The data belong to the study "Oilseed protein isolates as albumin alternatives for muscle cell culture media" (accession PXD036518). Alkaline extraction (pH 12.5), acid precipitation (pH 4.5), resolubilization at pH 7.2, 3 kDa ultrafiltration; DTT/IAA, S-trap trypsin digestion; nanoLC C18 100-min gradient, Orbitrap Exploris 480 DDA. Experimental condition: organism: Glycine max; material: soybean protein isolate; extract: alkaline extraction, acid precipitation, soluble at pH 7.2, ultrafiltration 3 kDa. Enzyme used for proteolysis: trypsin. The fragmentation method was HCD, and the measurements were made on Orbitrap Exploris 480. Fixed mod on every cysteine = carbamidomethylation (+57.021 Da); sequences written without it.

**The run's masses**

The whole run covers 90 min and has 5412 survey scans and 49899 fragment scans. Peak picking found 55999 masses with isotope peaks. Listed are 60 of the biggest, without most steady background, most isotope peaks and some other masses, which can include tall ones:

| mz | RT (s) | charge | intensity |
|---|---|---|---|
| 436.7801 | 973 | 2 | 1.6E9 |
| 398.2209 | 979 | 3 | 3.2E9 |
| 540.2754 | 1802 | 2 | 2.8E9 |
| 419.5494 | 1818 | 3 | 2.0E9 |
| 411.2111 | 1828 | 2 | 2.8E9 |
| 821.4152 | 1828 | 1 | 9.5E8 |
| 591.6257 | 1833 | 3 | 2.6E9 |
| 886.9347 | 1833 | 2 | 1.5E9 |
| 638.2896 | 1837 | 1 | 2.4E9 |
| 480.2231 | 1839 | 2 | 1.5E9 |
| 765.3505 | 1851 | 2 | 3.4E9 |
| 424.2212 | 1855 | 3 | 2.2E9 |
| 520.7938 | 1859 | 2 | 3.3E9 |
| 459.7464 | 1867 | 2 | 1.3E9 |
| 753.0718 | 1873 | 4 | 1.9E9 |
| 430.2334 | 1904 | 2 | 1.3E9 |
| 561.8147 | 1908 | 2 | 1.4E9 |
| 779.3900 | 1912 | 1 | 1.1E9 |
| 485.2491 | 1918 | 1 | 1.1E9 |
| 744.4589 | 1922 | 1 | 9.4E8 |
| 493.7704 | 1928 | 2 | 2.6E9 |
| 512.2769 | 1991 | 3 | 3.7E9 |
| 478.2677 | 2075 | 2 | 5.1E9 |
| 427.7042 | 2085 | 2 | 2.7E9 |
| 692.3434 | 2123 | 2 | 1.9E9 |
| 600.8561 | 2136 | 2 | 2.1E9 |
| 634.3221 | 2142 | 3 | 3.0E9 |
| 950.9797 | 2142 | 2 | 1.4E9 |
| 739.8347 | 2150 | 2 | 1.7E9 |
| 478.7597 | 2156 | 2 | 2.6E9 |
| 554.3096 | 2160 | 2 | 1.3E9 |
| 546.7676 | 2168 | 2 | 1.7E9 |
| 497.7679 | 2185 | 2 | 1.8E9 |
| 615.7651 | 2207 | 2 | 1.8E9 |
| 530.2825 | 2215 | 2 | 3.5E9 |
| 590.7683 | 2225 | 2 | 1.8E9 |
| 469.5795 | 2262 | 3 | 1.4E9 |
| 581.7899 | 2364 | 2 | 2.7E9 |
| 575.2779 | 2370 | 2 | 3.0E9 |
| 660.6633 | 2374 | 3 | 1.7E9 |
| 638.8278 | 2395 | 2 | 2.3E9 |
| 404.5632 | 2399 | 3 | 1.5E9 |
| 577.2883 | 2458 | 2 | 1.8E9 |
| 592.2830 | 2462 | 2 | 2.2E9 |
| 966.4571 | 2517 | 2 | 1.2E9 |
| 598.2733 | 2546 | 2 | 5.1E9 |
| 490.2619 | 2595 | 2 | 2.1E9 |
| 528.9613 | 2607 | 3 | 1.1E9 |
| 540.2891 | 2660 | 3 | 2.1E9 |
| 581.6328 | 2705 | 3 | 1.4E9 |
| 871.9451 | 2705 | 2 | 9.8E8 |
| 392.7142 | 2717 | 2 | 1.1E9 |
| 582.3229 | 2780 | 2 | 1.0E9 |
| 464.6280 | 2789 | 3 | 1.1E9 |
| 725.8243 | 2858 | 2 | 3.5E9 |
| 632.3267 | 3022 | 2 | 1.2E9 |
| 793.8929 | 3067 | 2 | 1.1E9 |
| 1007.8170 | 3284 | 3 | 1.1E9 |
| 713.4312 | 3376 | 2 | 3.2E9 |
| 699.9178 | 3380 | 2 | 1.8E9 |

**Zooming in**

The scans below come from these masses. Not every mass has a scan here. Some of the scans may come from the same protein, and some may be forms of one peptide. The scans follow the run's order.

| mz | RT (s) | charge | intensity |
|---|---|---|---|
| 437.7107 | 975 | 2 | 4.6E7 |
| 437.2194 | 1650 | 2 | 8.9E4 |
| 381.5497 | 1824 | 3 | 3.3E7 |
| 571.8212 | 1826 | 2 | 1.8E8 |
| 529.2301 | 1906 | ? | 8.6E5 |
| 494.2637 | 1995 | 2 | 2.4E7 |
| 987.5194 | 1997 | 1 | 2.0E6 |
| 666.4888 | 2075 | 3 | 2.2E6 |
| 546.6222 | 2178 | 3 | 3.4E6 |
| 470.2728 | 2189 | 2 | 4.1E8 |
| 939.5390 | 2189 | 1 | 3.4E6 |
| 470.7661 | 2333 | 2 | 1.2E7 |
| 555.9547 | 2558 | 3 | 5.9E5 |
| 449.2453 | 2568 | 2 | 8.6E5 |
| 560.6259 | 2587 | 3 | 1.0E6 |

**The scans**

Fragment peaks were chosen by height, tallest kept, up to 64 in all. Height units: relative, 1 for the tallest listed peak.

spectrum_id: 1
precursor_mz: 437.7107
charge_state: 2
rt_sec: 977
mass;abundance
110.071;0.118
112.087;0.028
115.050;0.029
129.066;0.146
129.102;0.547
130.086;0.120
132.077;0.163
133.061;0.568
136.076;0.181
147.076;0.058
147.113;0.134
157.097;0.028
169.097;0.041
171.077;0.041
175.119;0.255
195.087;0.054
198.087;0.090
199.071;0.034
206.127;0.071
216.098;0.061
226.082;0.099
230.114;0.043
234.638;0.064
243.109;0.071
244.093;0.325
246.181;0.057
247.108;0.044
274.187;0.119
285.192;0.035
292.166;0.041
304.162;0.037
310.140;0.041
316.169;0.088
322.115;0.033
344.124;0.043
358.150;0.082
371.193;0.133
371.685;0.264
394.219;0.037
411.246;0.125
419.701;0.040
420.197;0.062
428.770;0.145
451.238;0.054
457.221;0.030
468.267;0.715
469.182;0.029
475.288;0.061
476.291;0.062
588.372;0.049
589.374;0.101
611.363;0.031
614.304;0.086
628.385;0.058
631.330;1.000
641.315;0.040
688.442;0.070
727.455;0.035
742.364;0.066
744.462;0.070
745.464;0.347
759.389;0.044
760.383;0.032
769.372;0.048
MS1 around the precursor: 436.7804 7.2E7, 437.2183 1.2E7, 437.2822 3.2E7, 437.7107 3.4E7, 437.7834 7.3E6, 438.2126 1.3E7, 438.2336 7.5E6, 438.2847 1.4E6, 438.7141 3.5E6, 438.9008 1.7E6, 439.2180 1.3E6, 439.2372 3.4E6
Fragment annotation:
ion	m/z
y1 +R	175.119
y2 +V	274.187
y3 +H	411.246
y4 +G	468.267
y4(2+)	234.638
y5 +Y	631.330
y5(2+)	316.169
y6 +Q	759.389
b2 +N[Deamidated]Q	244.093
y3-NH3	394.219
y4-NH3	451.238
y5-NH3	614.304
y6-NH3	742.364
y6-NH3(2+)	371.685
b2-H2O	226.082
a2	216.098
GH internal	195.087
YGH internal	358.150
YGHV internal	457.221
H immonium	110.071
R-NH3 immonium	112.087
Y immonium	136.076
Match: N[Deamidated]QYGHVR
ID confidence: probable, 90%
Lower-ranked matches: NQ[Deamidated]YGHVR - unlikely, 5%
The site of the modification is ambiguous.
Source protein: Beta-conglycinin alpha' subunit (CG-1, P11827)

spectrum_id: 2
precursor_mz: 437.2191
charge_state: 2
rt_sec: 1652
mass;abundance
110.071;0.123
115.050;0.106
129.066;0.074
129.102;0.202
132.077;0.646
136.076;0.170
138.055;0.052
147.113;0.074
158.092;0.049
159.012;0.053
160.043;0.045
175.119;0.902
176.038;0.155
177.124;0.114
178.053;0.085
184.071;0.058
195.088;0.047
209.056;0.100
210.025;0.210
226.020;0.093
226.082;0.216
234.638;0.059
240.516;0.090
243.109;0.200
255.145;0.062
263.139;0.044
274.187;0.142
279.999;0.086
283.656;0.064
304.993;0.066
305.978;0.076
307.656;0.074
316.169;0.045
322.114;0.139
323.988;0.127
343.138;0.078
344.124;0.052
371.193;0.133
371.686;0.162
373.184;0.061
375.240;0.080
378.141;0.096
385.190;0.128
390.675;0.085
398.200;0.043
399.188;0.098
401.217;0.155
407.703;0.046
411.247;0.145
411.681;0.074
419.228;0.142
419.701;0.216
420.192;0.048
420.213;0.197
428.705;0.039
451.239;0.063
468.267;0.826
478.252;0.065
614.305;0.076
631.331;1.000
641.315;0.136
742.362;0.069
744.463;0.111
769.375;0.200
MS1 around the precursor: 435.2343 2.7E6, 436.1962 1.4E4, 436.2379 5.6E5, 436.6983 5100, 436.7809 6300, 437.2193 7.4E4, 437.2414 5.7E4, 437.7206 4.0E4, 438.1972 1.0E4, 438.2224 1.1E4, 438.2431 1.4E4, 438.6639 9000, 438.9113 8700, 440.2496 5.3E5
Compared with scan 1, the neutral mass is about 0.98 Da lighter. Shared peaks include that scan's y1, y2, y3, y4, y4(2+), y5 and y5(2+). Moved by the same mass: that scan's b2 to 243.109.
Fragment annotation:
ion	m/z
y1 +R	175.119
y2 +V	274.187
y3 +H	411.247
y4 +G	468.267
y4(2+)	234.638
y5 +Y	631.331
y5(2+)	316.169
b2 +NQ	243.109
y1-NH3	158.092
y4-NH3	451.239
y5-NH3	614.305
y5-NH3(2+)	307.656
y6-NH3	742.362
y6-NH3(2+)	371.686
b2-NH3	226.082
p-NH3(2+)	428.705
GH internal	195.088
H immonium	110.071
Y immonium	136.076
Match: NQYGHVR
ID confidence: confident, 99%
Source protein: Beta-conglycinin alpha' subunit (CG-1, P11827)

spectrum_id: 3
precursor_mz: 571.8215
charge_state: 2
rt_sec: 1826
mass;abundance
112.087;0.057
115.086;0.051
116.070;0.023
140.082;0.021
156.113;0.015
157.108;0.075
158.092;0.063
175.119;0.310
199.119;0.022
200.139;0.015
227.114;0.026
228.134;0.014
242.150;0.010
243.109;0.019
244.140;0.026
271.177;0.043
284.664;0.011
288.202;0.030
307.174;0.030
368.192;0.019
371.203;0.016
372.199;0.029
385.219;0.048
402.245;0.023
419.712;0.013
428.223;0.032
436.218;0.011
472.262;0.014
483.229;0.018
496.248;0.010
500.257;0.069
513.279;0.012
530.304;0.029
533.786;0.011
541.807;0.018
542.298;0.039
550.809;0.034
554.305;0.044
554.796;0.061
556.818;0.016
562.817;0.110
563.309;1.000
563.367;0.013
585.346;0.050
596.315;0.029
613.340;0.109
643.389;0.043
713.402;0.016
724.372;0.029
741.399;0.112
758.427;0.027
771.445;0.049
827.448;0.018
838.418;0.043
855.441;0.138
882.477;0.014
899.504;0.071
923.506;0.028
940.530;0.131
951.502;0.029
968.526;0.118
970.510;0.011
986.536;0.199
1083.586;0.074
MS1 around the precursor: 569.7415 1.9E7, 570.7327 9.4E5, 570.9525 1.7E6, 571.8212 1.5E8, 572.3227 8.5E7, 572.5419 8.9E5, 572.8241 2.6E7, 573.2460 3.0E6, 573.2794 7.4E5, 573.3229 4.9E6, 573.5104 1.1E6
Fragment annotation:
ion	m/z
y1 +R	175.119
y2 +L	288.202
y3 +N	402.245
y4 +Q	530.304
y5 +L	643.389
y6 +Q	771.445
y7 +Q	899.504
y8 +S	986.536
b2 +RS	244.140
b3 +Q	372.199
b4 +Q	500.257
b5 +L	613.340
b5(2+)	307.174
b6 +Q	741.399
b6(2+)	371.203
b7 +N	855.441
b7(2+)	428.223
b8 +L	968.526
y1-H2O	157.108
y1-NH3	158.092
y2-NH3	271.177
y3-NH3	385.219
y4-NH3	513.279
y7-NH3	882.477
b2-NH3	227.114
b4-NH3	483.229
b5-NH3	596.315
b6-NH3	724.372
b7-NH3	838.418
b7-NH3(2+)	419.712
b8-NH3	951.502
a4	472.262
a5	585.346
a6	713.402
a7	827.448
a8	940.530
p-H2O(2+)	562.817
p-NH3(2+)	563.309
NL-CO internal	200.139
NL internal	228.134
QL internal	242.150
QN internal	243.109
R-NH3 immonium	112.087
Match: RSQQLQNLR
ID confidence: confident, 99%
Source protein: Beta-conglycinin alpha' subunit (CG-1, P11827)

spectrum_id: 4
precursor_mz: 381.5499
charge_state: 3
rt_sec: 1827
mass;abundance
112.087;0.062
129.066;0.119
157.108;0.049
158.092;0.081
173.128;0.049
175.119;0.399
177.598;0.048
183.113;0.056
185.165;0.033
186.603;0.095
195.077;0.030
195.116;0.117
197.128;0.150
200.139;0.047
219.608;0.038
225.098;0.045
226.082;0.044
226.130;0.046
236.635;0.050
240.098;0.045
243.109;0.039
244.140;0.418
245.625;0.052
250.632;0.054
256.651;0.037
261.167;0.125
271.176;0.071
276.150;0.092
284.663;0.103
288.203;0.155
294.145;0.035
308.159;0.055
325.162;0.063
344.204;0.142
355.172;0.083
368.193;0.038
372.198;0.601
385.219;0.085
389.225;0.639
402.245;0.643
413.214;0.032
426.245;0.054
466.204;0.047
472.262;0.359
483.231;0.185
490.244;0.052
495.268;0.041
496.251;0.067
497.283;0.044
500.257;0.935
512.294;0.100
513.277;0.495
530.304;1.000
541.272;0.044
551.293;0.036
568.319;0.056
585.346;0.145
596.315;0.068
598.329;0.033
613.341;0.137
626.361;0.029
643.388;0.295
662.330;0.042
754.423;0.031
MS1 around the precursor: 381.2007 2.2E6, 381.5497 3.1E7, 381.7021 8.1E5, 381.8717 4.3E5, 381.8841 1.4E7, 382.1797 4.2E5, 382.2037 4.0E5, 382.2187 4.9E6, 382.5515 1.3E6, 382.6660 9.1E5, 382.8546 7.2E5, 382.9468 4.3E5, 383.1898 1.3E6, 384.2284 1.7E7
The same neutral mass as scan 3, at another charge and at about the same time. Shared peaks include that scan's b3, b4, b5, y1, y2, y3, y4 and y5.
Fragment annotation:
ion	m/z
y1 +R	175.119
y2 +L	288.203
y3 +N	402.245
y4 +Q	530.304
y5 +L	643.388
b2 +RS	244.140
b3 +Q	372.198
b3(2+)	186.603
b4 +Q	500.257
b4(2+)	250.632
b5 +L	613.341
y1-H2O	157.108
y1-NH3	158.092
y2-NH3	271.176
y3-NH3	385.219
y4-H2O	512.294
y4-NH3	513.277
y5-NH3	626.361
y6-NH3	754.423
b2-H2O	226.130
b3-NH3	355.172
b3-H2O(2+)	177.598
b4-NH3	483.231
b5-NH3	596.315
a3	344.204
a4	472.262
a5	585.346
QN internal	243.109
R-NH3 immonium	112.087
Match: RSQQLQNLR
ID confidence: confident, 99%
Source protein: Beta-conglycinin alpha' subunit (CG-1, P11827)

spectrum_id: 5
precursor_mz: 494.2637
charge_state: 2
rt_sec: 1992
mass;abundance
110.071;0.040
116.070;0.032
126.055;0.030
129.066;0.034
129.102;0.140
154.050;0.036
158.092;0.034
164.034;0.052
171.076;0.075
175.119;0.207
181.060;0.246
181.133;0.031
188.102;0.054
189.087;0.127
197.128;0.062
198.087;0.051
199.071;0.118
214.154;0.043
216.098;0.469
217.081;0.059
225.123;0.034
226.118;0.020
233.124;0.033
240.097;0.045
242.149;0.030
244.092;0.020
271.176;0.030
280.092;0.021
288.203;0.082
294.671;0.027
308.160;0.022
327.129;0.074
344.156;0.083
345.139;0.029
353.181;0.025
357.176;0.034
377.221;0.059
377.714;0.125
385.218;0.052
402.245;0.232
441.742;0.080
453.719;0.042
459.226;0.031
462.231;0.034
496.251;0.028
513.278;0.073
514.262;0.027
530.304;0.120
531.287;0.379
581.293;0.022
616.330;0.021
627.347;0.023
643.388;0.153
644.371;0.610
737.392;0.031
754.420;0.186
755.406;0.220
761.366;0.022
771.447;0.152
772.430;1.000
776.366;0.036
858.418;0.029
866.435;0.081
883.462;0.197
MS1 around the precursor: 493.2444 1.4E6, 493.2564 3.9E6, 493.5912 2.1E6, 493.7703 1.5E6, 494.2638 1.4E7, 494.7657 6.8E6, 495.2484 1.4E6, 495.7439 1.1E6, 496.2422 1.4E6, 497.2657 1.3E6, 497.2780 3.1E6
Relative to scan 4, the neutral mass is about 155.12 Da lighter. Recurring here: that scan's y1, y2 and y3.
Fragment annotation:
ion	m/z
y1 +R	175.119
y2 +L	288.203
y3 +N	402.245
y4 +Q[Deamidated]	531.287
y5 +L	644.371
y6 +Q	772.430
b2 +SQ	216.098
b3 +Q	344.156
y1-NH3	158.092
y2-NH3	271.176
y3-NH3	385.218
y4-H2O	513.278
y4-NH3	514.262
y5-NH3	627.347
y6-NH3	755.406
y7-NH3	883.462
b2-H2O	198.087
b2-NH3	199.071
b3-NH3	327.129
a2	188.102
QL-CO internal	214.154
QL internal	242.149
Q[Deamidated]N internal	244.092
LQ[Deamidated]N internal	357.176
Match: SQQLQ[Deamidated]NLR
ID confidence: confident, 98%
Source protein: Beta-conglycinin alpha' subunit (CG-1, P11827)

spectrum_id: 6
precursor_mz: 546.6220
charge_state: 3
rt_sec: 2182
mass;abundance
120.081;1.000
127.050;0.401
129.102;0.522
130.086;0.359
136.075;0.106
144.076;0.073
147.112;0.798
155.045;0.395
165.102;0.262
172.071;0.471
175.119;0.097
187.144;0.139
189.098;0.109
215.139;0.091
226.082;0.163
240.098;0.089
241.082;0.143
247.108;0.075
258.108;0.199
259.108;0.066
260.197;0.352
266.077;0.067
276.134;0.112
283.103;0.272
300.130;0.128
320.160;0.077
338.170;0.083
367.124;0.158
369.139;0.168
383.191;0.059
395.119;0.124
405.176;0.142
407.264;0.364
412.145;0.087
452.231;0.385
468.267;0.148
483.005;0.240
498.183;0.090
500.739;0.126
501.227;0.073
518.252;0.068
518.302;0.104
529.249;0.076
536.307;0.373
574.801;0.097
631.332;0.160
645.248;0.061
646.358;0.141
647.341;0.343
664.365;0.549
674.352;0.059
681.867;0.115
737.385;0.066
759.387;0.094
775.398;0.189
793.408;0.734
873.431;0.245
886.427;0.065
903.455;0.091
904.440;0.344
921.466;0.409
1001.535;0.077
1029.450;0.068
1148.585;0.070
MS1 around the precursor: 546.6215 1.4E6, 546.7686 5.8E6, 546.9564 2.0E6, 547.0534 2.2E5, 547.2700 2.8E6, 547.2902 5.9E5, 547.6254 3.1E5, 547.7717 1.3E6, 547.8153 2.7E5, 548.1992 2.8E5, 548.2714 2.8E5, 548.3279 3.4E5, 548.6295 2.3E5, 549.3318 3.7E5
Relative to scan 2, the neutral mass is about 764.42 Da heavier. Recurring here: that scan's y1, y4 and y5.
Fragment annotation:
ion	m/z
y1 +R	175.119
y4 +GHV	468.267
y5 +Y	631.332
y6 +Q	759.387
y7 +N	873.431
y8 +K	1001.535
y9 +F	1148.585
y9(2+)	574.801
y11(2+) +TL	681.867
b2 +FQ	276.134
y12-NH3(2+)	737.385
b2-NH3	259.108
F immonium	120.081
Y immonium	136.075
Match: FQTLFKNQYGHVR
ID confidence: confident, 99%
Source protein: Beta-conglycinin alpha' subunit (CG-1, P11827)

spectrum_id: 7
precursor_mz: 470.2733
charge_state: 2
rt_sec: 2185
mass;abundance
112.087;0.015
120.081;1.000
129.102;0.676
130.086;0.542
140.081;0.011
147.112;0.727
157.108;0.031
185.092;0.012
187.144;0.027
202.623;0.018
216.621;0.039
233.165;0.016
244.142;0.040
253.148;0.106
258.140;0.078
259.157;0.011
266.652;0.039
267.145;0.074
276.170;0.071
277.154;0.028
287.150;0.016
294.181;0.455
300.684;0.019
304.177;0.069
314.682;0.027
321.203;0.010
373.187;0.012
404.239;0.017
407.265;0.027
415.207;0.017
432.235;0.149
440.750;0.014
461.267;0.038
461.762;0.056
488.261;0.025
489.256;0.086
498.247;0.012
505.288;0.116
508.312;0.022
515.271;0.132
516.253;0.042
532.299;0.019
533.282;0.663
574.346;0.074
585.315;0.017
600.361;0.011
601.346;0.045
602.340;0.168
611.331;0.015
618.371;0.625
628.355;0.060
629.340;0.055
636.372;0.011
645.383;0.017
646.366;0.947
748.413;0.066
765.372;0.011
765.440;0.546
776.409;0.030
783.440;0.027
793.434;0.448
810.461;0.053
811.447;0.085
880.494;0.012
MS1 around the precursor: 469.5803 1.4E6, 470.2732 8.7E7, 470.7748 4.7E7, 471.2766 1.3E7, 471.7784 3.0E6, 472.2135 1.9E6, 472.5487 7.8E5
Fragment annotation:
ion	m/z
y1 +K	147.112
y2 +F	294.181
y3 +L	407.265
y4 +T	508.312
y5 +Q	636.372
y6 +F	783.440
b2 +RF	304.177
b3 +Q	432.235
b4 +T	533.282
b4(2+)	267.145
b5 +L	646.366
b6 +F	793.434
y1-H2O	129.102
y1-NH3	130.086
y2-H2O	276.170
y2-NH3	277.154
b2-NH3	287.150
b3-NH3	415.207
b4-H2O	515.271
b4-NH3	516.253
b4-H2O(2+)	258.140
b5-H2O	628.355
b5-NH3	629.340
b5-H2O(2+)	314.682
b6-NH3	776.409
a3	404.239
a4	505.288
a5	618.371
a6	765.440
p-H2O(2+)	461.267
p-NH3(2+)	461.762
R-NH3 immonium	112.087
F immonium	120.081
Match: RFQTLFK
ID confidence: confident, 99%
Source protein: Beta-conglycinin alpha' subunit (CG-1, P11827)

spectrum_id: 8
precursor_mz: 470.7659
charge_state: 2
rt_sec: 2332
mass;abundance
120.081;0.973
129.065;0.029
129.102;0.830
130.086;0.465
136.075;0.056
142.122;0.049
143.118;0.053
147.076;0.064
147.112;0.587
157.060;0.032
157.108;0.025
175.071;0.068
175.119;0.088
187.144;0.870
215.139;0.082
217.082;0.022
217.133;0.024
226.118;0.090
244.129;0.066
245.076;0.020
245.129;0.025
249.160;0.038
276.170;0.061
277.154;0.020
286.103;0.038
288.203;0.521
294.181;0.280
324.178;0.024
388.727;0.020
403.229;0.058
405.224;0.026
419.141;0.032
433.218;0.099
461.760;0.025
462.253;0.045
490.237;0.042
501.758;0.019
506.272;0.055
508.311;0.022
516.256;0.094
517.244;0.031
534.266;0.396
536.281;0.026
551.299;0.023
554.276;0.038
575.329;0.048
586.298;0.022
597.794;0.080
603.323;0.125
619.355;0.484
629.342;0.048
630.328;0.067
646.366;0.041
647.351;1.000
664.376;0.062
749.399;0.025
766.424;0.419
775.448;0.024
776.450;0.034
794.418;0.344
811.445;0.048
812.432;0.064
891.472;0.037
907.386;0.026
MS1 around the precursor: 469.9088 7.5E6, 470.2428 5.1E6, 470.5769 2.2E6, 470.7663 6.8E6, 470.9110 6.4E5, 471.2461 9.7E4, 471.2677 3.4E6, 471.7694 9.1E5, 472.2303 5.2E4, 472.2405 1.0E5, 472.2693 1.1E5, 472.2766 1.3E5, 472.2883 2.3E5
Against scan 7, the neutral mass is about 0.99 Da heavier. Shared peaks include scan 7's y1, y2 and y4. Moved by the same mass: that scan's b3 to 433.218, b4 to 534.266, b5 to 647.351, b6 to 794.418.
Fragment annotation:
ion	m/z
y1 +K	147.112
y2 +F	294.181
y4 +TL	508.311
b3 +RFQ[Deamidated]	433.218
b4 +T	534.266
b5 +L	647.351
b5(2+)	324.178
b6 +F	794.418
y1-H2O	129.102
y1-NH3	130.086
y2-H2O	276.170
y2-NH3	277.154
b4-H2O	516.256
b4-NH3	517.244
b5-H2O	629.342
b5-NH3	630.328
a3	405.224
a4	506.272
a5	619.355
a6	766.424
p-H2O(2+)	461.760
p-NH3(2+)	462.253
TL-CO internal	187.144
TL internal	215.139
F immonium	120.081
Match: RFQ[Deamidated]TLFK
ID confidence: probable, 90%
Source protein: Beta-conglycinin alpha' subunit (CG-1, P11827)

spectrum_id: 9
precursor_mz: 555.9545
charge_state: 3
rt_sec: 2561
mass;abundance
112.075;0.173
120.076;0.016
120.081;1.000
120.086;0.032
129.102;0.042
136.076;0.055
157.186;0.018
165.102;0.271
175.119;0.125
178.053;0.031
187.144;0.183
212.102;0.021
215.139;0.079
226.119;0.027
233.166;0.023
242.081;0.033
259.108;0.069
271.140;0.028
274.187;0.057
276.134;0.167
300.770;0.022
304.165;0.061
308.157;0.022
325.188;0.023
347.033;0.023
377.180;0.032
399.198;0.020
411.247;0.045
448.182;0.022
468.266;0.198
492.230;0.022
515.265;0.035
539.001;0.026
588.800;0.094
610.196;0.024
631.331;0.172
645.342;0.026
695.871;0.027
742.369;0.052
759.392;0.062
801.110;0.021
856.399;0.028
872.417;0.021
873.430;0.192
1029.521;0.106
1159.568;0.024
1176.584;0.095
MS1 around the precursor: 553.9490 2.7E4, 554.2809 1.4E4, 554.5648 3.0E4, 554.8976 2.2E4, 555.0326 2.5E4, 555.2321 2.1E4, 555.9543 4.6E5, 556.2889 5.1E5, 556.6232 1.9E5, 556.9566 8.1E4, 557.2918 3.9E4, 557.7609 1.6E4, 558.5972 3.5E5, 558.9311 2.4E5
Relative to scan 6, the neutral mass is about 28.00 Da heavier. Recurring here: scan 6's b2, y1, y4, y5, y6 and y7. Shifted by that mass, divided by the ion's charge: that scan's y8 to 1029.521, y9 to 1176.584, y9(2+) to 588.800, y11(2+) to 695.871.
Fragment annotation:
ion	m/z
y1 +R	175.119
y2 +V	274.187
y3 +H	411.247
y4 +G	468.266
y5 +Y	631.331
y6 +Q	759.392
y7 +N	873.430
y8 +K[Formyl]	1029.521
y8(2+)	515.265
y9 +F	1176.584
y9(2+)	588.800
y10(2+) +L	645.342
y11(2+) +T	695.871
b2 +FQ	276.134
b3 +T	377.180
y6-NH3	742.369
y7-NH3	856.399
y9-NH3	1159.568
b2-NH3	259.108
TL-CO internal	187.144
TL internal	215.139
K[Formyl]N internal	271.140
FK[Formyl] internal	304.165
K[Formyl]NQ internal	399.198
F immonium	120.081
Y immonium	136.076
Match: FQTLFK[Formyl]NQYGHVR
ID confidence: probable, 90%
Source protein: Beta-conglycinin alpha' subunit (CG-1, P11827)

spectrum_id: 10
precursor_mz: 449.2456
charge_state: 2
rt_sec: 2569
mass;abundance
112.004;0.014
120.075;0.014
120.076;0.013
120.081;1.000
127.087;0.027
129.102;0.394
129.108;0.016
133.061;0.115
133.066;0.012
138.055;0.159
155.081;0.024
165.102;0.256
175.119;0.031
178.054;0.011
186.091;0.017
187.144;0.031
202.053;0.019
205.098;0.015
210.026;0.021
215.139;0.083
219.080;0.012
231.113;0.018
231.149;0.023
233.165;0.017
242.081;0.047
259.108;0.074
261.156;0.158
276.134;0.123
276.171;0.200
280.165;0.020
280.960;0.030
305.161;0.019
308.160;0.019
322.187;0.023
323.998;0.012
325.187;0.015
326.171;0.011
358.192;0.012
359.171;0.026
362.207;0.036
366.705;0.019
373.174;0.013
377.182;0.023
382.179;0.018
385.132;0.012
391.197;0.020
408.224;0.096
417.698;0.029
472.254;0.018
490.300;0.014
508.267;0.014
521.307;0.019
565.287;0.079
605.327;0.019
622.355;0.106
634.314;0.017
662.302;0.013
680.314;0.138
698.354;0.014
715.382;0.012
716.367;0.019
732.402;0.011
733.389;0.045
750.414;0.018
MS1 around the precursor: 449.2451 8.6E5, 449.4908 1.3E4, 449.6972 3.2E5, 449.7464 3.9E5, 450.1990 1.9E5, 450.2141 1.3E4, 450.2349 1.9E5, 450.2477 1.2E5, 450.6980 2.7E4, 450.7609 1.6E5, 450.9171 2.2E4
Relative to scan 6, this peptide measures about 740.37 Da lighter. The peaks in common include that scan's b2. Moved by the same mass: that scan's y7 to 133.061 (y1 here), y9 to 408.224 (y3 here).
Fragment annotation:
ion	m/z
y1 +N	133.061
y2 +K	261.156
y3 +F	408.224
y4 +L	521.307
y5 +T	622.355
y6 +Q	750.414
b2 +FQ	276.134
b3 +T	377.182
y3-NH3	391.197
y5-NH3	605.327
y6-H2O	732.402
y6-NH3	733.389
y6-H2O(2+)	366.705
b2-NH3	259.108
b3-H2O	359.171
b4-H2O	472.254
TL-CO internal	187.144
TL internal	215.139
FK internal	276.171
TLF internal	362.207
TLFK internal	490.300
F immonium	120.081
Match: FQTLFKN
ID confidence: confident, 99%
Source protein: Beta-conglycinin alpha' subunit (CG-1, P11827)

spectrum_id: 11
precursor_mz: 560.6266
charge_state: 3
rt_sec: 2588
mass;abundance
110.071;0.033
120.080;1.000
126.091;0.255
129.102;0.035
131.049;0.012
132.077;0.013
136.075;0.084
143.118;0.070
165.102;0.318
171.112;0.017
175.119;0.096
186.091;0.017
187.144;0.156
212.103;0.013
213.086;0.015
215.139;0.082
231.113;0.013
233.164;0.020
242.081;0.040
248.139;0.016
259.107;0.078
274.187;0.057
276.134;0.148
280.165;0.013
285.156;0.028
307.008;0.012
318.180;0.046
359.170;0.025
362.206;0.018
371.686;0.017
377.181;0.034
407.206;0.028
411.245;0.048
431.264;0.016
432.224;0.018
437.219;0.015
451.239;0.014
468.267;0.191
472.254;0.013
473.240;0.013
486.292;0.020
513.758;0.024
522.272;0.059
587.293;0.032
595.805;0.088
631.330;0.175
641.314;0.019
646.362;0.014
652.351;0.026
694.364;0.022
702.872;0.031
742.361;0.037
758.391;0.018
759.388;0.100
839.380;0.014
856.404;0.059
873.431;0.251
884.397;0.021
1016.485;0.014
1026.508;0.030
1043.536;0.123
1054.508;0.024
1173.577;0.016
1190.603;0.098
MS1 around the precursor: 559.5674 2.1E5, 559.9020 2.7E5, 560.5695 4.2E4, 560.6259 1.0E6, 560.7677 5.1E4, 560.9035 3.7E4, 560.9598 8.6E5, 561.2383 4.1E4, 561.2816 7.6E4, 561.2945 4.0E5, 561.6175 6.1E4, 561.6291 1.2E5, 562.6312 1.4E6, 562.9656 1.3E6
Against scan 6, this peptide measures about 42.01 Da heavier. Recurring here: that scan's b2, y1, y4, y5, y6 and y7. Moved by the same mass, divided by the ion's charge: that scan's y8 to 1043.536, y9 to 1190.603, y9(2+) to 595.805, y11(2+) to 702.872.
Fragment annotation:
ion	m/z
y1 +R	175.119
y2 +V	274.187
y3 +H	411.245
y4 +G	468.267
y5 +Y	631.330
y6 +Q	759.388
y7 +N	873.431
y7(2+)	437.219
y8 +K[Acetyl]	1043.536
y8(2+)	522.272
y9 +F	1190.603
y9(2+)	595.805
y10(2+) +L	652.351
y11(2+) +T	702.872
b2 +FQ	276.134
b3 +T	377.181
y4-NH3	451.239
y6-NH3	742.361
y6-NH3(2+)	371.686
y7-NH3	856.404
y8-NH3	1026.508
y8-NH3(2+)	513.758
y9-NH3	1173.577
y9-NH3(2+)	587.293
y11-NH3(2+)	694.364
y12-NH3(2+)	758.391
b2-NH3	259.107
b3-H2O	359.170
b4-H2O	472.254
b4-NH3	473.240
a2	248.139
TL-CO internal	187.144
TL internal	215.139
K[Acetyl]N internal	285.156
FK[Acetyl] internal	318.180
TLF internal	362.206
LFK[Acetyl] internal	431.264
FK[Acetyl]N internal	432.224
H immonium	110.071
F immonium	120.080
K(ac)-NH3 immonium	126.091
Y immonium	136.075
K(ac) immonium	143.118
Match: FQTLFK[Acetyl]NQYGHVR
ID confidence: probable, 90%
Source protein: Beta-conglycinin alpha' subunit (CG-1, P11827)

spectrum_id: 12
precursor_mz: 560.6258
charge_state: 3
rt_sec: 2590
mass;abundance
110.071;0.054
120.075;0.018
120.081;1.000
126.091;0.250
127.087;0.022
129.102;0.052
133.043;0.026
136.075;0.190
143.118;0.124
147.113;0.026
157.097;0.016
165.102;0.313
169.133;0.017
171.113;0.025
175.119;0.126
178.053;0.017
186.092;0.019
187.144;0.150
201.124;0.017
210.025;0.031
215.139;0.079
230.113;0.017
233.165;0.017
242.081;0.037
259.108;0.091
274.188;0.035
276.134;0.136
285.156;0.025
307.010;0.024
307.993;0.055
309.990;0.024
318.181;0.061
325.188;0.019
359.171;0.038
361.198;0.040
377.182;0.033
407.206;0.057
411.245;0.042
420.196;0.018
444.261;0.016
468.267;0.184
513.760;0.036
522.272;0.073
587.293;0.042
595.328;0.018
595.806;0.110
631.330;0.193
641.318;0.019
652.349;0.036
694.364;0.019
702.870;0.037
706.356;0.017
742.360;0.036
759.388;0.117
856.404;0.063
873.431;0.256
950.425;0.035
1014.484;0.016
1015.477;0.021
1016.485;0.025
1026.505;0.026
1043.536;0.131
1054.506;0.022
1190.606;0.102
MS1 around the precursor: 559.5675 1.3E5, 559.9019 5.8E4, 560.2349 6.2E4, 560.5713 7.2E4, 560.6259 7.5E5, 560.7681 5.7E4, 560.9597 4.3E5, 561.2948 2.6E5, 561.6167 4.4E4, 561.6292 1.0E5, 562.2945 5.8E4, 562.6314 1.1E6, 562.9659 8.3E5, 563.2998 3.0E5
The same precursor as scan 11 and at about the same time. Recurring here: that scan's y6, y7, y8, y8(2+), y9, y9(2+), y10(2+) and y11(2+).
Fragment annotation:
ion	m/z
y1 +R	175.119
y2 +V	274.188
y3 +H	411.245
y4 +G	468.267
y5 +Y	631.330
y6 +Q	759.388
y7 +N	873.431
y8 +K[Acetyl]	1043.536
y8(2+)	522.272
y9 +F	1190.606
y9(2+)	595.806
y10(2+) +L	652.349
y11(2+) +T	702.870
b2 +FQ	276.134
b3 +T	377.182
y6-NH3	742.360
y7-NH3	856.404
y8-NH3	1026.505
y8-NH3(2+)	513.760
y9-NH3(2+)	587.293
y11-NH3(2+)	694.364
b2-NH3	259.108
b3-H2O	359.171
TL-CO internal	187.144
TL internal	215.139
QT internal	230.113
K[Acetyl]N internal	285.156
FK[Acetyl] internal	318.181
H immonium	110.071
F immonium	120.081
K(ac)-NH3 immonium	126.091
Y immonium	136.075
K(ac) immonium	143.118
Match: FQTLFK[Acetyl]NQYGHVR
ID confidence: probable, 90%
Source protein: Beta-conglycinin alpha' subunit (CG-1, P11827)

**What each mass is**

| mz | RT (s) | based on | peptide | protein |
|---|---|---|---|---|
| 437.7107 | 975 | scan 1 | N[Deamidated]QYGHVR (site uncertain) | CG-1 |
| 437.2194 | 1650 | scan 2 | NQYGHVR | CG-1 |
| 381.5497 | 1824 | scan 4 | RSQQLQNLR | CG-1 |
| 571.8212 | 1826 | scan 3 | RSQQLQNLR | CG-1 |
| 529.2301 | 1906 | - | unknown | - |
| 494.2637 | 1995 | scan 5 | SQQLQ[Deamidated]NLR | CG-1 |
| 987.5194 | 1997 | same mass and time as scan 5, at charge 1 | SQQLQ[Deamidated]NLR | CG-1 |
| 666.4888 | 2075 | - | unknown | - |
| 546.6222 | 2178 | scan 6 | FQTLFKNQYGHVR | CG-1 |
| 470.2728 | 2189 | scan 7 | RFQTLFK | CG-1 |
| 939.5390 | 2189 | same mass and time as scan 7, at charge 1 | RFQTLFK | CG-1 |
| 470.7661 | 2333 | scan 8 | RFQ[Deamidated]TLFK | CG-1 |
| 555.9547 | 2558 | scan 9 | FQTLFK[Formyl]NQYGHVR | CG-1 |
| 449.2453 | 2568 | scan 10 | FQTLFKN | CG-1 |
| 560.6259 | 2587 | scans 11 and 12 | FQTLFK[Acetyl]NQYGHVR | CG-1 |

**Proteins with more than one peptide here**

- Scans 1, 2, 3, 4, 5, 6, 7, 8, 9, 10, 11 and 12: 6 peptides of Beta-conglycinin alpha' subunit (CG-1, P11827). These scans cover residues 218-231 and 239-247 of its 621 residues.